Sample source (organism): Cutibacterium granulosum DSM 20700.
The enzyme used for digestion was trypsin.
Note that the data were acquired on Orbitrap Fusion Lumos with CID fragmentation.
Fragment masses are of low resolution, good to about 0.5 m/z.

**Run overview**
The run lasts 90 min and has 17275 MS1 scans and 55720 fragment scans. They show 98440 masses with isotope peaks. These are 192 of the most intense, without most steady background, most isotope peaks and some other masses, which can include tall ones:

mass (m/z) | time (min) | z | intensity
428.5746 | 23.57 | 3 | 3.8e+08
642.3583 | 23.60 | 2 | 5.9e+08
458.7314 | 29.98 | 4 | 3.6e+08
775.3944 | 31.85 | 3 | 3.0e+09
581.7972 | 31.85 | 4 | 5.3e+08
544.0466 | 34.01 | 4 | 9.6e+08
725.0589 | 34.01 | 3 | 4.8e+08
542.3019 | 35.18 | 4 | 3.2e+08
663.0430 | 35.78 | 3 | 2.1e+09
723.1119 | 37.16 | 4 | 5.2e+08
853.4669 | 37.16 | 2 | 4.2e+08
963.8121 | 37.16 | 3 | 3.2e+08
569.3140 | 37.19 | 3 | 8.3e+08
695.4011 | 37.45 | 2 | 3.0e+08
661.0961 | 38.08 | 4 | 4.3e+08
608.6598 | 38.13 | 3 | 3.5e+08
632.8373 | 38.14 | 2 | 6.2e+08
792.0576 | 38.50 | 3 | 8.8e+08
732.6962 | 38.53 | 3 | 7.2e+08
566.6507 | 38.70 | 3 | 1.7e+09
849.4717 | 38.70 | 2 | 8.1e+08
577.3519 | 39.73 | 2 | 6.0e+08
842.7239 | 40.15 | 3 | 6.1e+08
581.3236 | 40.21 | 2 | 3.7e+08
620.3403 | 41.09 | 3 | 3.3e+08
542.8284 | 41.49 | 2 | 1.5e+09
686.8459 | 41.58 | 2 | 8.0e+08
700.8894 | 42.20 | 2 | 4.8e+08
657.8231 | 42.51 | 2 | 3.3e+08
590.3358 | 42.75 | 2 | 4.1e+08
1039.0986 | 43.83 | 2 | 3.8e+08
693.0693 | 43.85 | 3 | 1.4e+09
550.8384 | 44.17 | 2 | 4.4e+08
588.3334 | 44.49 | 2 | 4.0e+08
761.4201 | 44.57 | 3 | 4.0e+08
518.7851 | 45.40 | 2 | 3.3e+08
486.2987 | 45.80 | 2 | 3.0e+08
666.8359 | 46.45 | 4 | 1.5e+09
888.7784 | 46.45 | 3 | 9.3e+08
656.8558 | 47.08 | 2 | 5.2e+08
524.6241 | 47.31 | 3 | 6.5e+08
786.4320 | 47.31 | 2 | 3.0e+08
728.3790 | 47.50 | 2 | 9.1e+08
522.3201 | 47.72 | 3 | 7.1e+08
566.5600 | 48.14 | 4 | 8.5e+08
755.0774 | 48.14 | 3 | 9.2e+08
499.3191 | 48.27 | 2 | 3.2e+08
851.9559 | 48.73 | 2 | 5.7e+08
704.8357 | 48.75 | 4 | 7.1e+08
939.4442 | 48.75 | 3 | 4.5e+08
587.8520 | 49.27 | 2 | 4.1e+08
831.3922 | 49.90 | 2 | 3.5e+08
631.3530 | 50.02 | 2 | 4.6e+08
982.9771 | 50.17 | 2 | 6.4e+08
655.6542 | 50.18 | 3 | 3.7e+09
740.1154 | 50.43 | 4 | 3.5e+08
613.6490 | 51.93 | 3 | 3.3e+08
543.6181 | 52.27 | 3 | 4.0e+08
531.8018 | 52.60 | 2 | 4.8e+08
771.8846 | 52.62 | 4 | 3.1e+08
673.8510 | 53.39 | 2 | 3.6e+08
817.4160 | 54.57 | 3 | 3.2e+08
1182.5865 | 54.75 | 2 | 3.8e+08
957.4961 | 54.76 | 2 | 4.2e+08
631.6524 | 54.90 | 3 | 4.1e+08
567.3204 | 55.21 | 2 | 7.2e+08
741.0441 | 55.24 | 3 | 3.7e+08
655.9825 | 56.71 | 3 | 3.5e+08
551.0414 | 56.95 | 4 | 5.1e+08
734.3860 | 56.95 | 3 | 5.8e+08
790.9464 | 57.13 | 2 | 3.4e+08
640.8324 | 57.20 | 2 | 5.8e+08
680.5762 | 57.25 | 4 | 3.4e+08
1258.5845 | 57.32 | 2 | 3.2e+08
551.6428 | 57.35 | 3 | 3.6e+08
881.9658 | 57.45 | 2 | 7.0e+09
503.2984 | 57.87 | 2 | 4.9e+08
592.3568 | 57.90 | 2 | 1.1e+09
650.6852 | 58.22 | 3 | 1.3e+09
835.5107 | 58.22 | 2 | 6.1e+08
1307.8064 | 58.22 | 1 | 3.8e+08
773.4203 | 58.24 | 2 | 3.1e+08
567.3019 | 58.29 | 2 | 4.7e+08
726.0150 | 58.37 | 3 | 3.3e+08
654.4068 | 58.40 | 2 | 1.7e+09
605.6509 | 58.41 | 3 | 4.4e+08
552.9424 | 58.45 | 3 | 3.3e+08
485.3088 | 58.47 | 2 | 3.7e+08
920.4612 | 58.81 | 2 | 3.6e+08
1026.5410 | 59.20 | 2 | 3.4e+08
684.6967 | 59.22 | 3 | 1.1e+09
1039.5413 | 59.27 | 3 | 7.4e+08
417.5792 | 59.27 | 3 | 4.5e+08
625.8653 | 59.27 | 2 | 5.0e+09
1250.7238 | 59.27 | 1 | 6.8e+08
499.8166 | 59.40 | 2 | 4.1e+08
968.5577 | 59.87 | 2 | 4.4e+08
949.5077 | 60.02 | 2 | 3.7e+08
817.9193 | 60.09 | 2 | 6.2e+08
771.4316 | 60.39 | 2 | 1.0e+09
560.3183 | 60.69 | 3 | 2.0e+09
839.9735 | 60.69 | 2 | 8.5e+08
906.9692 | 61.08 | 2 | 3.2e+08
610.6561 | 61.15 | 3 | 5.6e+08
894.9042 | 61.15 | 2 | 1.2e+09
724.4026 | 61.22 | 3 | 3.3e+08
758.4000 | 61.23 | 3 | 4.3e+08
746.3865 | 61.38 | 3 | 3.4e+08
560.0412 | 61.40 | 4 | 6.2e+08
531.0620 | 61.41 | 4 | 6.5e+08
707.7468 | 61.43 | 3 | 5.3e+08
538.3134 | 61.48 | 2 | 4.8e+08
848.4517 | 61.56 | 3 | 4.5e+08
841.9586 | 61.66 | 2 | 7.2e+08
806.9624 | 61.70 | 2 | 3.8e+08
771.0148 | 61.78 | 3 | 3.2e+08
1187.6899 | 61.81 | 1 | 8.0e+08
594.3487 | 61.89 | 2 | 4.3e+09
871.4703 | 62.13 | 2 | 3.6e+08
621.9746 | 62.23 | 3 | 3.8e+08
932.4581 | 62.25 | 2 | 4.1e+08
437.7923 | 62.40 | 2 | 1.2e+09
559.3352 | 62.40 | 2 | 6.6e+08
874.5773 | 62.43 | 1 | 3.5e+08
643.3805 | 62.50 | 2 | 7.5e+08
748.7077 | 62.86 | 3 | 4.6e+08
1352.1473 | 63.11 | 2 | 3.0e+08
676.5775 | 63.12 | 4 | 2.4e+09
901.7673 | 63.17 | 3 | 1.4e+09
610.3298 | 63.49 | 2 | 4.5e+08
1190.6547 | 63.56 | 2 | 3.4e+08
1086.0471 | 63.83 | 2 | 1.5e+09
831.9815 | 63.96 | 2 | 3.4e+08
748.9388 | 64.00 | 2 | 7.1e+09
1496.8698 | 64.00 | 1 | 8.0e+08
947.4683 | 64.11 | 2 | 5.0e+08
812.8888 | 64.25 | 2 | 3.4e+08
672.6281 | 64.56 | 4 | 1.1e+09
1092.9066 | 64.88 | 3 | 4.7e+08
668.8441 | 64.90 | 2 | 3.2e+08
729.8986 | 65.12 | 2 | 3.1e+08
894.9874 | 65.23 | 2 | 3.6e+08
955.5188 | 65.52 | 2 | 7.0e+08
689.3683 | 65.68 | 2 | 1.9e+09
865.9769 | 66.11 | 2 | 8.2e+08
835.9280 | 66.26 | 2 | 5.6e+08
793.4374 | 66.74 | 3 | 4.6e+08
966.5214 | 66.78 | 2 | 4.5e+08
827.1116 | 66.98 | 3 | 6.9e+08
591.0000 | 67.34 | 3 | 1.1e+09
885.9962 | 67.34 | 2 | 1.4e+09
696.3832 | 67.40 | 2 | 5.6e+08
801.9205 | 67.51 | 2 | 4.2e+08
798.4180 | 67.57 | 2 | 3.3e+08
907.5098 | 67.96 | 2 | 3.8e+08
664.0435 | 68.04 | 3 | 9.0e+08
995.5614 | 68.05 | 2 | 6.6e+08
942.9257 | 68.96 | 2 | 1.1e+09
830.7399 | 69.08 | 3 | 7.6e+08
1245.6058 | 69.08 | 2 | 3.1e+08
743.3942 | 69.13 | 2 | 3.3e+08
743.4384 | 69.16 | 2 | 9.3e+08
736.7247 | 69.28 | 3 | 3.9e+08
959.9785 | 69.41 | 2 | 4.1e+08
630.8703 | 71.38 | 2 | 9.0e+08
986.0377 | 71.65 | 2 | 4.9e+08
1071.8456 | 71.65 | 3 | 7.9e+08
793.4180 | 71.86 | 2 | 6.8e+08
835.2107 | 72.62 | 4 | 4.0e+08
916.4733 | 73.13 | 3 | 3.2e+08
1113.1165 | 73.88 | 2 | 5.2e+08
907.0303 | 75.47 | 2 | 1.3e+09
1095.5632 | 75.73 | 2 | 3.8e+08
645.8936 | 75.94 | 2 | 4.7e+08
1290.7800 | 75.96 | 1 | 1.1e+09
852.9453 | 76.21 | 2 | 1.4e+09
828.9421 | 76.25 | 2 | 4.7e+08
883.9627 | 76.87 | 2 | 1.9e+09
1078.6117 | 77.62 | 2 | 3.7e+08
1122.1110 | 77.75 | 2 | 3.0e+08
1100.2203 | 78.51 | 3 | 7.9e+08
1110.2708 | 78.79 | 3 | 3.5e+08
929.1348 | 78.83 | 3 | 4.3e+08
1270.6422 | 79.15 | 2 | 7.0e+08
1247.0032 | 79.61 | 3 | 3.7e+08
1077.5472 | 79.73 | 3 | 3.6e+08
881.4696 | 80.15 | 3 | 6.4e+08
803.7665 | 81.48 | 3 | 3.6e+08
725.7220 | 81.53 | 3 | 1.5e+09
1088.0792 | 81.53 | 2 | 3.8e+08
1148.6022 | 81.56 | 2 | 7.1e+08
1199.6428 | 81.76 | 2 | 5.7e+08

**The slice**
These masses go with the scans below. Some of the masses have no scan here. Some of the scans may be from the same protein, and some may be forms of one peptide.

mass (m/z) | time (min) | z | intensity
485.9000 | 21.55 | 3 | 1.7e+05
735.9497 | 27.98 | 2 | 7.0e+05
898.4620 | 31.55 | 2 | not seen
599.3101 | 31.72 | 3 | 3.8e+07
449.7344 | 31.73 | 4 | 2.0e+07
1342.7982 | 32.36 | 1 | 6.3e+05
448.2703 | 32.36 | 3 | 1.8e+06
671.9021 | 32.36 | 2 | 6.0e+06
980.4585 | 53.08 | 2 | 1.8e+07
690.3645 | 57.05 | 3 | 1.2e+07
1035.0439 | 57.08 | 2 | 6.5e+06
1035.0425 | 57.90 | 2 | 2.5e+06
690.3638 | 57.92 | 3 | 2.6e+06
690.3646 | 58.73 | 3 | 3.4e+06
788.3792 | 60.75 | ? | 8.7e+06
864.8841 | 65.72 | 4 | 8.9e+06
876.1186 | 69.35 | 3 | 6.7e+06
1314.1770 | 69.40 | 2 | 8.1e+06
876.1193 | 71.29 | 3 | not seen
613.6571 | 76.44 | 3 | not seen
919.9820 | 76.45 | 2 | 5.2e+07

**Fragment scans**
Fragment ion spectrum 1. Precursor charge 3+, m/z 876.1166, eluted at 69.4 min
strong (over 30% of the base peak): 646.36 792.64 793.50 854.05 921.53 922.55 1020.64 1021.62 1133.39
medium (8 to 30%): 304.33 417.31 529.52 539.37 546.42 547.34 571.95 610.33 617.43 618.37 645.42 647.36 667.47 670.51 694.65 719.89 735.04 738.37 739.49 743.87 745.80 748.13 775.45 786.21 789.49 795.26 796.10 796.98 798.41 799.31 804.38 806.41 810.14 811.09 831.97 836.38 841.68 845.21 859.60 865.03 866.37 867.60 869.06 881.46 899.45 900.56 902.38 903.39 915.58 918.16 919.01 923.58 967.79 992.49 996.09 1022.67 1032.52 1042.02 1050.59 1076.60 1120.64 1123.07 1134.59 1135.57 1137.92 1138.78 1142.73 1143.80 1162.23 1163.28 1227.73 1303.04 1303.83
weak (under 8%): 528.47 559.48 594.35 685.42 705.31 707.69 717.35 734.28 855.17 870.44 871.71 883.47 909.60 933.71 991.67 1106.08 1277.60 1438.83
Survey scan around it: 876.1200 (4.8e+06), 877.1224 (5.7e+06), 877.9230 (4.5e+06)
Marked peaks:
304.33	y2+ +ER
417.31	y3+ +L
546.42	y4+ +E
645.42	y5+ +V
792.64	y6+ +F
921.53	y7+ +E
1020.64	y8+ +V
1277.60	y11+ +GSL
745.80	y13++ +PD
1050.59	b11+
918.16	b19++
991.67	b20++ +F
1162.23	b23++ +VEL
528.47	y4-H2O+
775.45	y6-NH3+
870.44	p-H2O+++
922.55	y7+ isotope
1021.62	y8+ isotope
Top hit: LEAAGLHISGTSPDGSLVEFVELER (confidence 99%)

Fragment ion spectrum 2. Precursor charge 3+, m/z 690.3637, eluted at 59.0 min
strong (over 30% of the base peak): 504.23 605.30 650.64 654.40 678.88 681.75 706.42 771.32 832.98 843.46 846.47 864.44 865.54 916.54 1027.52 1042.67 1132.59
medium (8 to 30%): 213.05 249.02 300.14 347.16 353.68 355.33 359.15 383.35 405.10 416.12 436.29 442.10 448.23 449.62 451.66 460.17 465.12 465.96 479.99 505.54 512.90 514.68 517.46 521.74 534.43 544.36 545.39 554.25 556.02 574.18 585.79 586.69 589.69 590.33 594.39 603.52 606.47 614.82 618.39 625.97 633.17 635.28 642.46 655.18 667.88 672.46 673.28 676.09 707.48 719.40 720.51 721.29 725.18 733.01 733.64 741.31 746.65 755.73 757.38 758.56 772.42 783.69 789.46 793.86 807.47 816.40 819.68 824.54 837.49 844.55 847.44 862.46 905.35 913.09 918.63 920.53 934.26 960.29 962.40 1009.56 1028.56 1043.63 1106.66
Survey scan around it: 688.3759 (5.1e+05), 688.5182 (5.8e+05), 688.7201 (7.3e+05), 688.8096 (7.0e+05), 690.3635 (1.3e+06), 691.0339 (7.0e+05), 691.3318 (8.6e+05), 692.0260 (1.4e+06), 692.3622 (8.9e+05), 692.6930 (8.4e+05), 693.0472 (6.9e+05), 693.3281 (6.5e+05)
Marked peaks:
504.23	y4+
605.30	y5+ +T
706.42	y6+ +T
807.47	y7+ +T
864.44	y8+ +G
1027.52	y9+ +Y
672.46	b6+
771.32	b7+ +V
1042.67	b10+ +ASL
521.74	b10++
603.52	b11++ +Y
733.01	b14++ +GTT
783.69	b15++ +T
832.98	b16++ +V
789.46	y7-H2O+
846.47	y8-H2O+
654.40	b6-H2O+
606.47	y5+ isotope
707.48	y6+ isotope
772.42	b7+ isotope
865.54	y8+ isotope
1028.56	y9+ isotope
1043.63	b10+ isotope
Top hit: LDKDSLVASLYGTTTVTER (confidence 99%)

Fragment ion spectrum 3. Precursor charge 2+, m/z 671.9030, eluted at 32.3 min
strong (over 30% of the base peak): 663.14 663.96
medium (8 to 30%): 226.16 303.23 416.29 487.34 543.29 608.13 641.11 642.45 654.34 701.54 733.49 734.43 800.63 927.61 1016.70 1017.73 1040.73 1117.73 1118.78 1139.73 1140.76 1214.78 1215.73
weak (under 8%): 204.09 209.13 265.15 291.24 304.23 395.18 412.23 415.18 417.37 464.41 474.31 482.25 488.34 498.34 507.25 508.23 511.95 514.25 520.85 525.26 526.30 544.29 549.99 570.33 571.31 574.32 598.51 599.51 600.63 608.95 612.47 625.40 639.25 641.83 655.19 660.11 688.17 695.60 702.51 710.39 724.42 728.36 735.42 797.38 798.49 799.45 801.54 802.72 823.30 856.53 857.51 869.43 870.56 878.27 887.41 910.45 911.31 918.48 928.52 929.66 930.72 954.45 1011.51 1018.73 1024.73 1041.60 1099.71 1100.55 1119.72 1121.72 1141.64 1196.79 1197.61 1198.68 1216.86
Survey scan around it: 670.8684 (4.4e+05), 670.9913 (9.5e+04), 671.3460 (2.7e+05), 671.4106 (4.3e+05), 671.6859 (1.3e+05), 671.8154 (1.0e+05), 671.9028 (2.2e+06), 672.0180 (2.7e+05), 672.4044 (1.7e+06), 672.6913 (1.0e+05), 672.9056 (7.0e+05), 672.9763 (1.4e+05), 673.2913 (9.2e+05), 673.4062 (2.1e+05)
Marked peaks:
303.23	y3+ +VGK
416.29	y4+ +L
487.34	y5+ +A
701.54	y7+ +TI
800.63	y8+ +V
929.66	y9+ +E
1016.70	y10+ +S
1117.73	y11+ +T
1214.78	y12+ +P
608.13	y12++
226.16	b2+ +KP
543.29	b5+ +TSE
642.45	b6+ +V
856.53	b8+ +TI
927.61	b9+ +A
1040.73	b10+ +L
1139.73	b11+ +V
1099.71	y11-H2O+
209.13	b2-NH3+
525.26	b5-H2O+
526.30	b5-NH3+
625.40	b6-NH3+
1121.72	b11-H2O+
663.14	p-H2O++
417.37	y4+ isotope
544.29	b5+ isotope
702.51	y7+ isotope
857.51	b8+ isotope
928.52	b9+ isotope
930.72	y9+ isotope
1041.60	b10+ isotope
1100.55	y11-H2O+ isotope
1118.78	y11+ isotope
1215.73	y12+ isotope
Top hit: KPTSEVTIALVGK (confidence 99%)

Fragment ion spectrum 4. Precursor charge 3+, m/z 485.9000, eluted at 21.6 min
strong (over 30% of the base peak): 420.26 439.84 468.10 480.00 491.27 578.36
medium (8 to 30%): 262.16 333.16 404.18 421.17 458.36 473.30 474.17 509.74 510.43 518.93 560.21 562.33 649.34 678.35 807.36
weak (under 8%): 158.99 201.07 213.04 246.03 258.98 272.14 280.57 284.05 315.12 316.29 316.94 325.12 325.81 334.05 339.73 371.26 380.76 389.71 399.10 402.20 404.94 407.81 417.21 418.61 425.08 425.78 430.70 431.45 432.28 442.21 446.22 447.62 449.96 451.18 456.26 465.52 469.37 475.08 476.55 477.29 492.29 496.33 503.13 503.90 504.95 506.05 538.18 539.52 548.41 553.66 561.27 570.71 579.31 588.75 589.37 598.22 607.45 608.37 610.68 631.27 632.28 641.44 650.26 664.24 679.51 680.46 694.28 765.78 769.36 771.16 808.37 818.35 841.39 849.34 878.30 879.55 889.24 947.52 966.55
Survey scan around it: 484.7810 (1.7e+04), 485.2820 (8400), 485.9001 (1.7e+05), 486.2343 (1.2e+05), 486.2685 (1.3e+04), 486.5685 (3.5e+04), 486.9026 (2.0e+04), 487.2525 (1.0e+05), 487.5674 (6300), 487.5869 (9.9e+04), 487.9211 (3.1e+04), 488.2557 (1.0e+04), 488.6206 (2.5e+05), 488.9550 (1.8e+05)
Marked peaks:
262.16	y2+ +SR
333.16	y3+ +A
420.26	y4+ +S
491.27	y5+ +A
578.36	y6+ +S
649.34	y7+ +A
389.71	y8++ +E
678.35	b6+
807.36	b7+ +E
404.18	b7++
439.84	b8++ +A
518.93	b10++ +SA
562.33	b11++ +S
641.44	b13++ +AS
402.20	y4-H2O+
473.30	y5-H2O+
560.21	y6-H2O+
509.74	b10-H2O++
474.17	y5-NH3+ or b9-H2O++
480.00	p-H2O+++
421.17	y4+ isotope
492.29	y5+ isotope
650.26	y7+ isotope
679.51	b6+ isotope
808.37	b7+ isotope
Top hit: SDRFTAEASASASR (confidence 99%)

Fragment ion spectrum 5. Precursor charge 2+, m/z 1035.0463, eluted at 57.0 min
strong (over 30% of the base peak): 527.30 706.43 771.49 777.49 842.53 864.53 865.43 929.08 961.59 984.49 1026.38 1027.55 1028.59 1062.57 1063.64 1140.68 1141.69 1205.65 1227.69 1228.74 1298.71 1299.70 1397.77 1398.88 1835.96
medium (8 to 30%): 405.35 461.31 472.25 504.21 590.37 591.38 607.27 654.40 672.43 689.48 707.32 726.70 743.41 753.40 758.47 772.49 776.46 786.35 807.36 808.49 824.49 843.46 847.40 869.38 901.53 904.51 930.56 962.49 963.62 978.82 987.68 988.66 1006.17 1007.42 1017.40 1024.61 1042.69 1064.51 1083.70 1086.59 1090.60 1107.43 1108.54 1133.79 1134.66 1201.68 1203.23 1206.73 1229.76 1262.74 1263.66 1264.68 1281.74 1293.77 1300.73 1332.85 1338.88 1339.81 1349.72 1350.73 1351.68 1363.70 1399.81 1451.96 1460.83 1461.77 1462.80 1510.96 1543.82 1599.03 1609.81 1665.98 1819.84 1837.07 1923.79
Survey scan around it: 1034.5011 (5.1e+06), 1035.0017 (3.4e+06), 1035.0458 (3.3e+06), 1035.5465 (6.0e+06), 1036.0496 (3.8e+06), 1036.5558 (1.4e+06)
The same neutral mass as scan 2, in a different charge state, but 2 min earlier. Shared peaks include that scan's b6+, b7+, b10+, y4+, y6+, y7+, y8+ and y9+.
Marked peaks:
405.35	y3+ +TER
504.21	y4+ +V
706.43	y6+ +TT
807.36	y7+ +T
864.53	y8+ +G
1027.55	y9+ +Y
1140.68	y10+ +L
1227.69	y11+ +S
1298.71	y12+ +A
1397.77	y13+ +V
1510.96	y14+ +L
978.82	y18++
472.25	b4+
672.43	b6+ +SL
771.49	b7+ +V
842.53	b8+ +A
1042.69	b10+ +SL
1205.65	b11+ +Y
1262.74	b12+ +G
1363.70	b13+ +T
654.40	b6-H2O+
753.40	b7-H2O+
824.49	b8-H2O+
1024.61	b10-H2O+
743.41	a7+
901.53	a9+
1026.38	p-H2O++
707.32	y6+ isotope
772.49	b7+ isotope
843.46	b8+ isotope
865.43	y8+ isotope
1028.59	y9+ isotope
1141.69	y10+ isotope
1206.73	b11+ isotope
1299.70	y12+ isotope
1398.88	y13+ isotope
Top hit: LDKDSLVASLYGTTTVTER (confidence 99%)

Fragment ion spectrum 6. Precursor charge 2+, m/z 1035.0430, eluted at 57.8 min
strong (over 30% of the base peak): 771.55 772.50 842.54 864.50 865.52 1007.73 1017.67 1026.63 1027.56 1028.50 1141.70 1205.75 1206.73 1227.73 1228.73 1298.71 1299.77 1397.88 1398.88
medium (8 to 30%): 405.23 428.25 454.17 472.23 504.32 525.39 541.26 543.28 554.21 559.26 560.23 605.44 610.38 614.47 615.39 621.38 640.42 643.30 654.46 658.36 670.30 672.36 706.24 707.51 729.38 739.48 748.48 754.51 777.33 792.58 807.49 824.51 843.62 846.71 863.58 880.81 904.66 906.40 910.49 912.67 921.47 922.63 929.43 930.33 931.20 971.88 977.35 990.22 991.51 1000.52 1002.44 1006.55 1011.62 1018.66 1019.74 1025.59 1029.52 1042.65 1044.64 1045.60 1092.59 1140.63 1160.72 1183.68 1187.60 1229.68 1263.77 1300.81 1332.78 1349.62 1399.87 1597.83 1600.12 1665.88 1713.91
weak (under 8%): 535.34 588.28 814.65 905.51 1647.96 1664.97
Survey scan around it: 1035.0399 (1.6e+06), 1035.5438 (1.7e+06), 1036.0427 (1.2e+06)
Same neutral mass as scan 2, in a different charge state. Shared peaks include scan 2's b7+, b10+, y4+, y5+, y6+, y7+, y8+ and y9+.
Marked peaks:
405.23	y3+ +TER
504.32	y4+ +V
605.44	y5+ +T
706.24	y6+ +T
807.49	y7+ +T
864.50	y8+ +G
1027.56	y9+ +Y
1140.63	y10+ +L
1227.73	y11+ +S
614.47	y11++
1298.71	y12+ +A
1397.88	y13+ +V
1597.83	y15+ +SL
472.23	b4+
559.26	b5+ +S
672.36	b6+ +L
771.55	b7+ +V
842.54	b8+ +A
929.43	b9+ +S
1042.65	b10+ +L
1205.75	b11+ +Y
1664.97	b16+
588.28	y5-NH3+
454.17	b4-H2O+
541.26	b5-H2O+
654.46	b6-H2O+
754.51	b7-NH3+
824.51	b8-H2O+
1025.59	b10-NH3+
1187.60	b11-H2O+
1647.96	b16-NH3+
814.65	a8+
772.50	b7+ isotope
843.62	b8+ isotope
930.33	b9+ isotope
1028.50	y9+ isotope
1228.73	y11+ isotope
1299.77	y12+ isotope
Top hit: LDKDSLVASLYGTTTVTER (confidence 99%)

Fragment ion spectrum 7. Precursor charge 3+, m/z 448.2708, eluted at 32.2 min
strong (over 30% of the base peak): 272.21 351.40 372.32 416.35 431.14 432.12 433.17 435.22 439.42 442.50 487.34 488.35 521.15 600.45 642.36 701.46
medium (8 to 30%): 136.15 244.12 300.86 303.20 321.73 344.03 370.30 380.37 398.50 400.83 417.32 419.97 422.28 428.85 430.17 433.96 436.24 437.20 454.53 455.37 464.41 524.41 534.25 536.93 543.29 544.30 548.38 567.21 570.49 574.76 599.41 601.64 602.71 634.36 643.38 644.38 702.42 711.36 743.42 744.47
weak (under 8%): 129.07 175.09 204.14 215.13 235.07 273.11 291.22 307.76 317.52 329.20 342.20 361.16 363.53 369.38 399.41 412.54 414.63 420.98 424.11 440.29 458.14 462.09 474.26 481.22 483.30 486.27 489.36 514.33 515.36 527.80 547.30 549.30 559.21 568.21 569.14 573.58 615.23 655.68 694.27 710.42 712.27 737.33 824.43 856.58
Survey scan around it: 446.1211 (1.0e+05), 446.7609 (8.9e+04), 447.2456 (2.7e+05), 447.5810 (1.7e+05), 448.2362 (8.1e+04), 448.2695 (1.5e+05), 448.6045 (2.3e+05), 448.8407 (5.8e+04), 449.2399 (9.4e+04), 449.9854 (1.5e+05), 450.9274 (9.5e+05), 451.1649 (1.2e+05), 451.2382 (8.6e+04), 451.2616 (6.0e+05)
The same neutral mass as scan 3, in a different charge state and at about the same time. The peaks in common include scan 3's b5+, b6+, b8+, y3+, y4+, y5+ and y7+.
Marked peaks:
204.14	y2+ +GK
303.20	y3+ +V
416.35	y4+ +L
487.34	y5+ +A
600.45	y6+ +I
300.86	y6++
701.46	y7+ +T
351.40	y7++
400.83	y8++ +V
543.29	b5+
272.21	b5++
642.36	b6+ +V
321.73	b6++
743.42	b7+ +T
372.32	b7++
856.58	b8+ +I
428.85	b8++
464.41	b9++ +A
521.15	b10++ +L
570.49	b11++ +V
129.07	y1-H2O+
455.37	b9-H2O++
442.50	p-H2O+++
417.32	y4+ isotope
488.35	y5+ isotope
544.30	b5+ isotope
643.38	b6+ isotope
702.42	y7+ isotope
744.47	b7+ isotope
Top hit: KPTSEVTIALVGK (confidence 99%)

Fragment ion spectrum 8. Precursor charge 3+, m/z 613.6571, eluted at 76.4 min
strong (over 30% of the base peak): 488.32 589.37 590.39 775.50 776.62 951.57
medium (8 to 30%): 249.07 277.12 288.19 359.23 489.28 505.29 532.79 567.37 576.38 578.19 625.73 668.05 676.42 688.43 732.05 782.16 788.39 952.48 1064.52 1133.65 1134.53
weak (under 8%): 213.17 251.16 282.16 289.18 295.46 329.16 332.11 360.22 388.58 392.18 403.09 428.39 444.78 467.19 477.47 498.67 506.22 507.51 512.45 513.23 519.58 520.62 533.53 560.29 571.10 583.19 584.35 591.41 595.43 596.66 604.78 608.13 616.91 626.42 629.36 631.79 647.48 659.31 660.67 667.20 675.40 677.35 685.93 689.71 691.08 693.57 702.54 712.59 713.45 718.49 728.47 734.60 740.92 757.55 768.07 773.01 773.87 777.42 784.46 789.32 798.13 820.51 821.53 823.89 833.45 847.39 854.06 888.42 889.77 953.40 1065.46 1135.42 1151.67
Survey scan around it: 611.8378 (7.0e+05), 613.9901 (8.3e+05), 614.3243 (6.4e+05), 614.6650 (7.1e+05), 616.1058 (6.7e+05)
Marked peaks:
288.19	y2+ +LR
359.23	y3+ +A
488.32	y4+ +E
589.37	y5+ +T
688.43	y6+ +V
775.50	y7+ +S
444.78	y8++ +L
668.05	y12++
782.16	y14++ +DL
277.12	b2+ +YI
392.18	b3+ +D
505.29	b4+ +L
788.39	b7+ +PDA
951.57	b8+ +Y
1064.52	b9+ +L
532.79	b9++
1151.67	b10+ +S
576.38	b10++
625.73	b11++ +V
676.42	b12++ +T
1133.65	b10-H2O+
567.37	b10-H2O++
732.05	b13-H2O++
360.22	y3+ isotope
489.28	y4+ isotope
506.22	b4+ isotope
590.39	y5+ isotope
789.32	b7+ isotope
952.48	b8+ isotope
1065.46	b9+ isotope
1134.53	b10-H2O+ isotope
Top hit: YIDLPDAYLSVTEALR (confidence 99%)

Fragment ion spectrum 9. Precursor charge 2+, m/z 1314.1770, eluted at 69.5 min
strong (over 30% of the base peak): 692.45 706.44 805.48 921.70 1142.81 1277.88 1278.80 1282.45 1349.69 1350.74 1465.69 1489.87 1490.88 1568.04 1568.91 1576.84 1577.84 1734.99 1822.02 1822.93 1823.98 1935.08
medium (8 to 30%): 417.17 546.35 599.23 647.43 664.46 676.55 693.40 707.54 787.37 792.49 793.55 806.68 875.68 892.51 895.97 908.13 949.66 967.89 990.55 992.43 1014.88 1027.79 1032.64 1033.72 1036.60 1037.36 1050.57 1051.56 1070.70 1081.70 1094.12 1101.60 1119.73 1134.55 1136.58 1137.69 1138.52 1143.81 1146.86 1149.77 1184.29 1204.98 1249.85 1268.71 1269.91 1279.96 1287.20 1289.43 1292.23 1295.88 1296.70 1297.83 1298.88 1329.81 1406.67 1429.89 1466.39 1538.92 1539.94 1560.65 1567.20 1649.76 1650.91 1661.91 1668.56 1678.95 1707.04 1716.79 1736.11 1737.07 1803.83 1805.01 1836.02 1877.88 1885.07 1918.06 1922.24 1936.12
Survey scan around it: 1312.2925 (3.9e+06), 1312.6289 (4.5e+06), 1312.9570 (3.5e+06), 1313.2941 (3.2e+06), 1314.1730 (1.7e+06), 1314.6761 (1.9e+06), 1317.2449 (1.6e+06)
Marked peaks:
546.35	y4+
792.49	y6+ +FV
921.70	y7+ +E
1277.88	y11+
1489.87	y13+ +PD
1576.84	y14+ +S
1734.99	y16+ +GT
1822.02	y17+ +S
1935.08	y18+ +I
1036.60	y19++ +H
692.45	b7+
805.48	b8+ +I
892.51	b9+ +S
949.66	b10+ +G
1050.57	b11+ +T
1137.69	b12+ +S
1349.69	b14+ +PD
1406.67	b15+ +G
1918.06	y18-NH3+
1032.64	b11-H2O+
1119.73	b12-H2O+
664.46	a7+
693.40	b7+ isotope
1051.56	b11+ isotope
1138.52	b12+ isotope
1278.80	y11+ isotope
1490.88	y13+ isotope
1577.84	y14+ isotope
1736.11	y16+ isotope
1822.93	y17+ isotope
1936.12	y18+ isotope
Top hit: LEAAGLHISGTSPDGSLVEFVELER as its M+1 isotope (confidence 99%)

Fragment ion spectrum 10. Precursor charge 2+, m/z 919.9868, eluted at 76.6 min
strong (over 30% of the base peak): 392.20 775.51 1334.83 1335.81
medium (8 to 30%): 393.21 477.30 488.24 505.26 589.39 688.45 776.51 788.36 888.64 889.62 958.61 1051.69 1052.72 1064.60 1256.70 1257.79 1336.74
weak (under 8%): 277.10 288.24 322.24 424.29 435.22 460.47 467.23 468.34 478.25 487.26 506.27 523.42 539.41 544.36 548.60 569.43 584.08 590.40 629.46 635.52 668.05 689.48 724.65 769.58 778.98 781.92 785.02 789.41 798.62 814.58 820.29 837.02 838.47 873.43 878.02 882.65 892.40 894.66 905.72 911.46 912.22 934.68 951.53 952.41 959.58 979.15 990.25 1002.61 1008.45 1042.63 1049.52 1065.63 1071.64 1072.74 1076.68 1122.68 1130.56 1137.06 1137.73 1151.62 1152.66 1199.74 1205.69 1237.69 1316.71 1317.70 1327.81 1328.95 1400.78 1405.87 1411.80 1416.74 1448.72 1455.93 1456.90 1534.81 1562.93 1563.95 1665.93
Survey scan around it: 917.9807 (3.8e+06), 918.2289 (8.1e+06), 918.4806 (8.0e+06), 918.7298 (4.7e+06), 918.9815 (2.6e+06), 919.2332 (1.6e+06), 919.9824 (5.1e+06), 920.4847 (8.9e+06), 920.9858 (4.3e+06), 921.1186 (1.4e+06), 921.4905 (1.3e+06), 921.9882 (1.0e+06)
Same neutral mass as scan 8, at another charge and at about the same time. Recurring here: scan 8's b8+, b9+, b10+, y2+, y4+, y5+, y6+ and y7+.
Marked peaks:
288.24	y2+ +LR
488.24	y4+ +EA
589.39	y5+ +T
688.45	y6+ +V
775.51	y7+ +S
888.64	y8+ +L
1051.69	y9+ +Y
1122.68	y10+ +A
1237.69	y11+ +D
1334.83	y12+ +P
1562.93	y14+ +DL
277.10	b2+ +YI
392.20	b3+ +D
505.26	b4+ +L
788.36	b7+ +PDA
951.53	b8+ +Y
1064.60	b9+ +L
1151.62	b10+ +S
1316.71	y12-H2O+
1317.70	y12-NH3+
487.26	b4-H2O+
477.30	a4+
393.21	b3+ isotope
506.27	b4+ isotope
590.40	y5+ isotope
776.51	y7+ isotope
789.41	b7+ isotope
889.62	y8+ isotope
952.41	b8+ isotope
1052.72	y9+ isotope
1065.63	b9+ isotope
1335.81	y12+ isotope
1563.95	y14+ isotope
Top hit: YIDLPDAYLSVTEALR (confidence 99%)

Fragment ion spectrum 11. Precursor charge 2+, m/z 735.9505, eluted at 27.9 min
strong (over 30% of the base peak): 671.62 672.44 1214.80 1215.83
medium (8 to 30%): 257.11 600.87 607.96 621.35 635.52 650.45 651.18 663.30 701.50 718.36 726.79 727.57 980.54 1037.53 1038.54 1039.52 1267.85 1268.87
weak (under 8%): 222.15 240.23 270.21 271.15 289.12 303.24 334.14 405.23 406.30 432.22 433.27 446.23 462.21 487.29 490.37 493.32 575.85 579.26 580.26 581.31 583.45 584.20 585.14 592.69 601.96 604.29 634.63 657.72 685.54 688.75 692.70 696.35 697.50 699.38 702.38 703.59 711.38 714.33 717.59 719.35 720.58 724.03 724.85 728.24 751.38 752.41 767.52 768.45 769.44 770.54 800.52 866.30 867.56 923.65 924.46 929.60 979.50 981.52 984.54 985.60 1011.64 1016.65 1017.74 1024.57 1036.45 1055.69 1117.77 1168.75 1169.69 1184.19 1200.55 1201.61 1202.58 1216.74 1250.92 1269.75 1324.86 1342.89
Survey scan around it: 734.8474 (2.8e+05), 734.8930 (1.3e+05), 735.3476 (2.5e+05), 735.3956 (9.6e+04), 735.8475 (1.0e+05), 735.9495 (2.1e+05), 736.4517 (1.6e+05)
Against scan 3, the neutral mass is about 128.10 Da heavier. Recurring here: scan 3's y5+, y7+, y8+, y9+, y10+, y11+, y12+ and y12++. Moved by the same mass: that scan's b5+ to 671.62 (b6+ here), b6+ to 770.54 (b7+ here), b8+ to 984.54 (b9+ here), b9+ to 1055.69 (b10+ here), b10+ to 1168.75 (b11+ here).
Marked peaks:
303.24	y3+ +VGK
487.29	y5+ +AL
701.50	y7+ +TI
800.52	y8+ +V
929.60	y9+ +E
1016.65	y10+ +S
1117.77	y11+ +T
1214.80	y12+ +P
607.96	y12++
1342.89	y13+ +K
257.11	b2+ +KK
671.62	b6+
770.54	b7+ +V
984.54	b9+ +TI
1055.69	b10+ +A
1168.75	b11+ +L
1267.85	b12+ +V
583.45	y6-NH3+
240.23	b2-NH3+
752.41	b7-H2O+
1037.53	b10-H2O+
1038.54	b10-NH3+
663.30	b13++ or y13-H2O++
726.79	p-H2O++
1017.74	y10+ isotope
1039.52	b10-NH3+ isotope
1169.69	b11+ isotope
1215.83	y12+ isotope
1268.87	b12+ isotope
Top hit: KKPTSEVTIALVGK (confidence 99%)

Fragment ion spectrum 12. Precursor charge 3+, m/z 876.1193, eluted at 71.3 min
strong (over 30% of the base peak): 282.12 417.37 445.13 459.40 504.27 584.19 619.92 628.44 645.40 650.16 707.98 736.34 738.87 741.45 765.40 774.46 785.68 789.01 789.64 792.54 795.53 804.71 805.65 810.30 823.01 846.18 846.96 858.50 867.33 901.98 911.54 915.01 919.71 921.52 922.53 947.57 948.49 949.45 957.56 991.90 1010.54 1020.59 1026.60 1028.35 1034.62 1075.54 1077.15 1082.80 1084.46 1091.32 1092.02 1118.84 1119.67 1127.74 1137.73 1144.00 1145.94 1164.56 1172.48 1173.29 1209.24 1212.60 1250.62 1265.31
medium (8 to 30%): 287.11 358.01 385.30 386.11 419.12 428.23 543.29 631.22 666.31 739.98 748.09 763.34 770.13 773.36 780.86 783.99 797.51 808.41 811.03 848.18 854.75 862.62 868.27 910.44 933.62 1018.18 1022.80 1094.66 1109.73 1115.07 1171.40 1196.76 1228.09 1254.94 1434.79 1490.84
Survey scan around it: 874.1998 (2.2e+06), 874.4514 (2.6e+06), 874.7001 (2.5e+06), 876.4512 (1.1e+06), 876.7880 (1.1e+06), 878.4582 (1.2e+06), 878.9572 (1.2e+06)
Same precursor as scan 1, but 2 min later. Shared peaks include that scan's b20++, y3+, y5+, y6+, y7+ and y8+.
Marked peaks:
417.37	y3+ +LER
645.40	y5+ +VE
792.54	y6+ +F
921.52	y7+ +E
1020.59	y8+ +V
789.01	y14++
911.54	y17++ +SGT
385.30	b4+
805.65	b8+
1137.73	b12+
991.90	b20++
287.11	y2-NH3+
666.31	b14-H2O++
Top hit: LEAAGLHISGTSPDGSLVEFVELER (confidence 90%)

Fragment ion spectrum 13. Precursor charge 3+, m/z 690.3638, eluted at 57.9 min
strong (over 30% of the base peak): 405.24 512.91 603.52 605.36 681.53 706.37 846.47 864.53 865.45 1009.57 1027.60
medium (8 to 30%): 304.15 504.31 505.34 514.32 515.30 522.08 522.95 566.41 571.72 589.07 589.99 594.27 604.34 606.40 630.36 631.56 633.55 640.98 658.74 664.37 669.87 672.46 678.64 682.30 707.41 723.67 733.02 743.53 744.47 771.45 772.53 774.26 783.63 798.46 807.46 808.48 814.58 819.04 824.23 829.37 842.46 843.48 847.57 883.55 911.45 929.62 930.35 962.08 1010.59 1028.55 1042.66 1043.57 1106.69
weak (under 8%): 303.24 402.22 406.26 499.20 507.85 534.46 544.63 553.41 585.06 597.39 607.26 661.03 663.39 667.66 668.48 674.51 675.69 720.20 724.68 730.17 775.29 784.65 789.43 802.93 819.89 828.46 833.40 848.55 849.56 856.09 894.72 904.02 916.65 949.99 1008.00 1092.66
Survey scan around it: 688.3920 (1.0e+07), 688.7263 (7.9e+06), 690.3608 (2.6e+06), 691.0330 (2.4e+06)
Same precursor as scan 2. Recurring here: that scan's b14++, b15++, y4+, y5+, y6+, y7+, y8+ and y9+.
Marked peaks:
304.15	y2+ +ER
405.24	y3+ +T
504.31	y4+ +V
605.36	y5+ +T
303.24	y5++
706.37	y6+ +T
807.46	y7+ +T
864.53	y8+ +G
1027.60	y9+ +Y
514.32	y9++
672.46	b6+
771.45	b7+ +V
842.46	b8+ +A
929.62	b9+ +S
1042.66	b10+ +L
522.08	b10++
603.52	b11++ +Y
733.02	b14++ +GTT
783.63	b15++ +T
883.55	b17++ +VT
789.43	y7-H2O+
846.47	y8-H2O+
512.91	b10-H2O++
406.26	y3+ isotope
606.40	y5+ isotope
707.41	y6+ isotope
772.53	b7+ isotope
808.48	y7+ isotope
843.48	b8+ isotope
847.57	y8-H2O+ isotope
865.45	y8+ isotope
1028.55	y9+ isotope
1043.57	b10+ isotope
Top hit: LDKDSLVASLYGTTTVTER (confidence 99%)

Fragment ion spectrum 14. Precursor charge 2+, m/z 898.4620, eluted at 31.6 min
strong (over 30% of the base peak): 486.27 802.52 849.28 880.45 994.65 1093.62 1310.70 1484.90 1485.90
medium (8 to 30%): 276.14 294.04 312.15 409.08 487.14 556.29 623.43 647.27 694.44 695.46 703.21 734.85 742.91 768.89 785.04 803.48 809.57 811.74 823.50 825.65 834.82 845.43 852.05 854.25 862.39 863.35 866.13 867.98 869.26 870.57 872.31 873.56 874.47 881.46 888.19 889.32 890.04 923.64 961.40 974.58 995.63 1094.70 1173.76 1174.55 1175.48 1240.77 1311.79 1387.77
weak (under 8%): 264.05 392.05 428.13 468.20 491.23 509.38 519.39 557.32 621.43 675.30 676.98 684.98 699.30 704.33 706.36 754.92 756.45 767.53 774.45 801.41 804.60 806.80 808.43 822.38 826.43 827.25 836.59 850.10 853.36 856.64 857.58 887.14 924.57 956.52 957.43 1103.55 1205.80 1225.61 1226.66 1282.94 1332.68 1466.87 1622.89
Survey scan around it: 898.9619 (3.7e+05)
Marked peaks:
486.27	y4+
623.43	y5+ +H
694.44	y6+ +A
822.38	y7+ +Q
923.64	y8+ +T
994.65	y9+ +A
1093.62	y10+ +V
1240.77	y11+ +F
1387.77	y12+ +F
1484.90	y13+ +P
742.91	y13++
811.74	y14++ +H
312.15	b3+ +SSH
556.29	b5+ +PF
802.52	b7+ +FV
873.56	b8+ +A
974.58	b9+ +T
1173.76	b11+ +QA
1310.70	b12+ +H
768.89	b14++ +PE
825.65	b15++ +L
1466.87	y13-H2O+
956.52	b9-H2O+
675.30	a6+
774.45	a7+
487.14	y4+ isotope
557.32	b5+ isotope
695.46	y6+ isotope
803.48	b7+ isotope
874.47	b8+ isotope
957.43	b9-H2O+ isotope
995.63	y9+ isotope
1094.70	y10+ isotope
1311.79	b12+ isotope
1485.90	y13+ isotope
Top hit: SSHPFFVATQAHPELK (confidence 99%)

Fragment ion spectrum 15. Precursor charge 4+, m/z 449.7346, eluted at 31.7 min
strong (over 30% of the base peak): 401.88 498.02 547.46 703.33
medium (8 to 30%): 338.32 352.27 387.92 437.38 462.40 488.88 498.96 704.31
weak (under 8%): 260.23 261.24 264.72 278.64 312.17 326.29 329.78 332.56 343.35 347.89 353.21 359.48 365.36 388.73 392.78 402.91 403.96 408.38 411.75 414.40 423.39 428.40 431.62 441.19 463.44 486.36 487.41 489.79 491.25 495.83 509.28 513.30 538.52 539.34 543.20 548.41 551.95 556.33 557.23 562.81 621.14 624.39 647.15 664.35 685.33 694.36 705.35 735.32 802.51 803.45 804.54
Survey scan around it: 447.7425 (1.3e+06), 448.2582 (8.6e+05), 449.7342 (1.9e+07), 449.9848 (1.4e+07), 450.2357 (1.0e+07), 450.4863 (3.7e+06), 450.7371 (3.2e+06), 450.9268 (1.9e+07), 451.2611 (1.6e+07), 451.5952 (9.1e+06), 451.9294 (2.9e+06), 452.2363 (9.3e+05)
Marked peaks:
260.23	y2+ +LK
486.36	y4+ +PE
462.40	y8++
498.02	y9++ +A
547.46	y10++ +V
621.14	y11++ +F
556.33	b5+
278.64	b5++
703.33	b6+ +F
352.27	b6++
401.88	b7++ +V
437.38	b8++ +A
488.88	y9-H2O++
557.23	b5+ isotope
Top hit: SSHPFFVATQAHPELK (confidence 99%)

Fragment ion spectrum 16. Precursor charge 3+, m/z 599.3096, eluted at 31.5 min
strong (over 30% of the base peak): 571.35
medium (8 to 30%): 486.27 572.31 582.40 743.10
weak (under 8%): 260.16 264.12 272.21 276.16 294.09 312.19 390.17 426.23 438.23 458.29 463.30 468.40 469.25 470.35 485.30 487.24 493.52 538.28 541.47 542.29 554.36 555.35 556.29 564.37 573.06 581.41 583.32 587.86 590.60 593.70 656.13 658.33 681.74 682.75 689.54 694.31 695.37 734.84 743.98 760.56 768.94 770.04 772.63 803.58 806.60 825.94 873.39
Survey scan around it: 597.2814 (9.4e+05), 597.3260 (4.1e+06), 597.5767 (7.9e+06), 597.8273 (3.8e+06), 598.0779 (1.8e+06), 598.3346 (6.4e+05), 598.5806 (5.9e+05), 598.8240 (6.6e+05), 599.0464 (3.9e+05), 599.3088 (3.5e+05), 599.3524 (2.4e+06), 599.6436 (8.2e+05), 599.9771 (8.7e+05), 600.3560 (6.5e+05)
Same neutral mass as scan 14, at another charge and at about the same time. The peaks in common include scan 14's b14++, y4+ and y13++.
Marked peaks:
260.16	y2+ +LK
486.27	y4+ +PE
743.10	y13++
541.47	y14+++ +H
656.13	b12++
768.94	b14++ +PE
469.25	y4-NH3+
294.09	b3-H2O+
487.24	y4+ isotope
Top hit: SSHPFFVATQAHPELK (confidence 90%)

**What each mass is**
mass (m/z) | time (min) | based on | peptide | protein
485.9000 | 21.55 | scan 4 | SDRFTAEASASASR | pyrG
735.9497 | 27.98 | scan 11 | KKPTSEVTIALVGK | pyrG
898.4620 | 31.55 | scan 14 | SSHPFFVATQAHPELK | pyrG
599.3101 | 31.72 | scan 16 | SSHPFFVATQAHPELK | pyrG
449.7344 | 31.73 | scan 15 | SSHPFFVATQAHPELK | pyrG
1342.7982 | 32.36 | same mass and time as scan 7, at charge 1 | KPTSEVTIALVGK | pyrG
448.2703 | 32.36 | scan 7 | KPTSEVTIALVGK | pyrG
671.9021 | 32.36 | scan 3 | KPTSEVTIALVGK | pyrG
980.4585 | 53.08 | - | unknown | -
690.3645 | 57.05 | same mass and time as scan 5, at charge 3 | LDKDSLVASLYGTTTVTER | pyrG
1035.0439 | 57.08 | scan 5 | LDKDSLVASLYGTTTVTER | pyrG
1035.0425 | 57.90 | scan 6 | LDKDSLVASLYGTTTVTER | pyrG
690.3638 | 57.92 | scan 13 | LDKDSLVASLYGTTTVTER | pyrG
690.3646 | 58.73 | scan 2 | LDKDSLVASLYGTTTVTER | pyrG
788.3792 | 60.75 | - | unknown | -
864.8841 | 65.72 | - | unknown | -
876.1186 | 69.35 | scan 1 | LEAAGLHISGTSPDGSLVEFVELER | pyrG
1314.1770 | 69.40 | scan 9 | LEAAGLHISGTSPDGSLVEFVELER as its M+1 isotope | pyrG
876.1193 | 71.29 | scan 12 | LEAAGLHISGTSPDGSLVEFVELER | pyrG
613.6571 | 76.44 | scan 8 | YIDLPDAYLSVTEALR | pyrG
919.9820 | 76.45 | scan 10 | YIDLPDAYLSVTEALR | pyrG

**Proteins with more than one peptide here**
- Scans 1, 2, 3, 4, 5, 6, 7, 8, 9, 10, 11, 12, 13, 14, 15 and 16: 7 peptides of CTP synthase (pyrG, U1GHT5). These scans cover residues 280-309, 440-458, 473-513 and 556-569 of its 574 residues.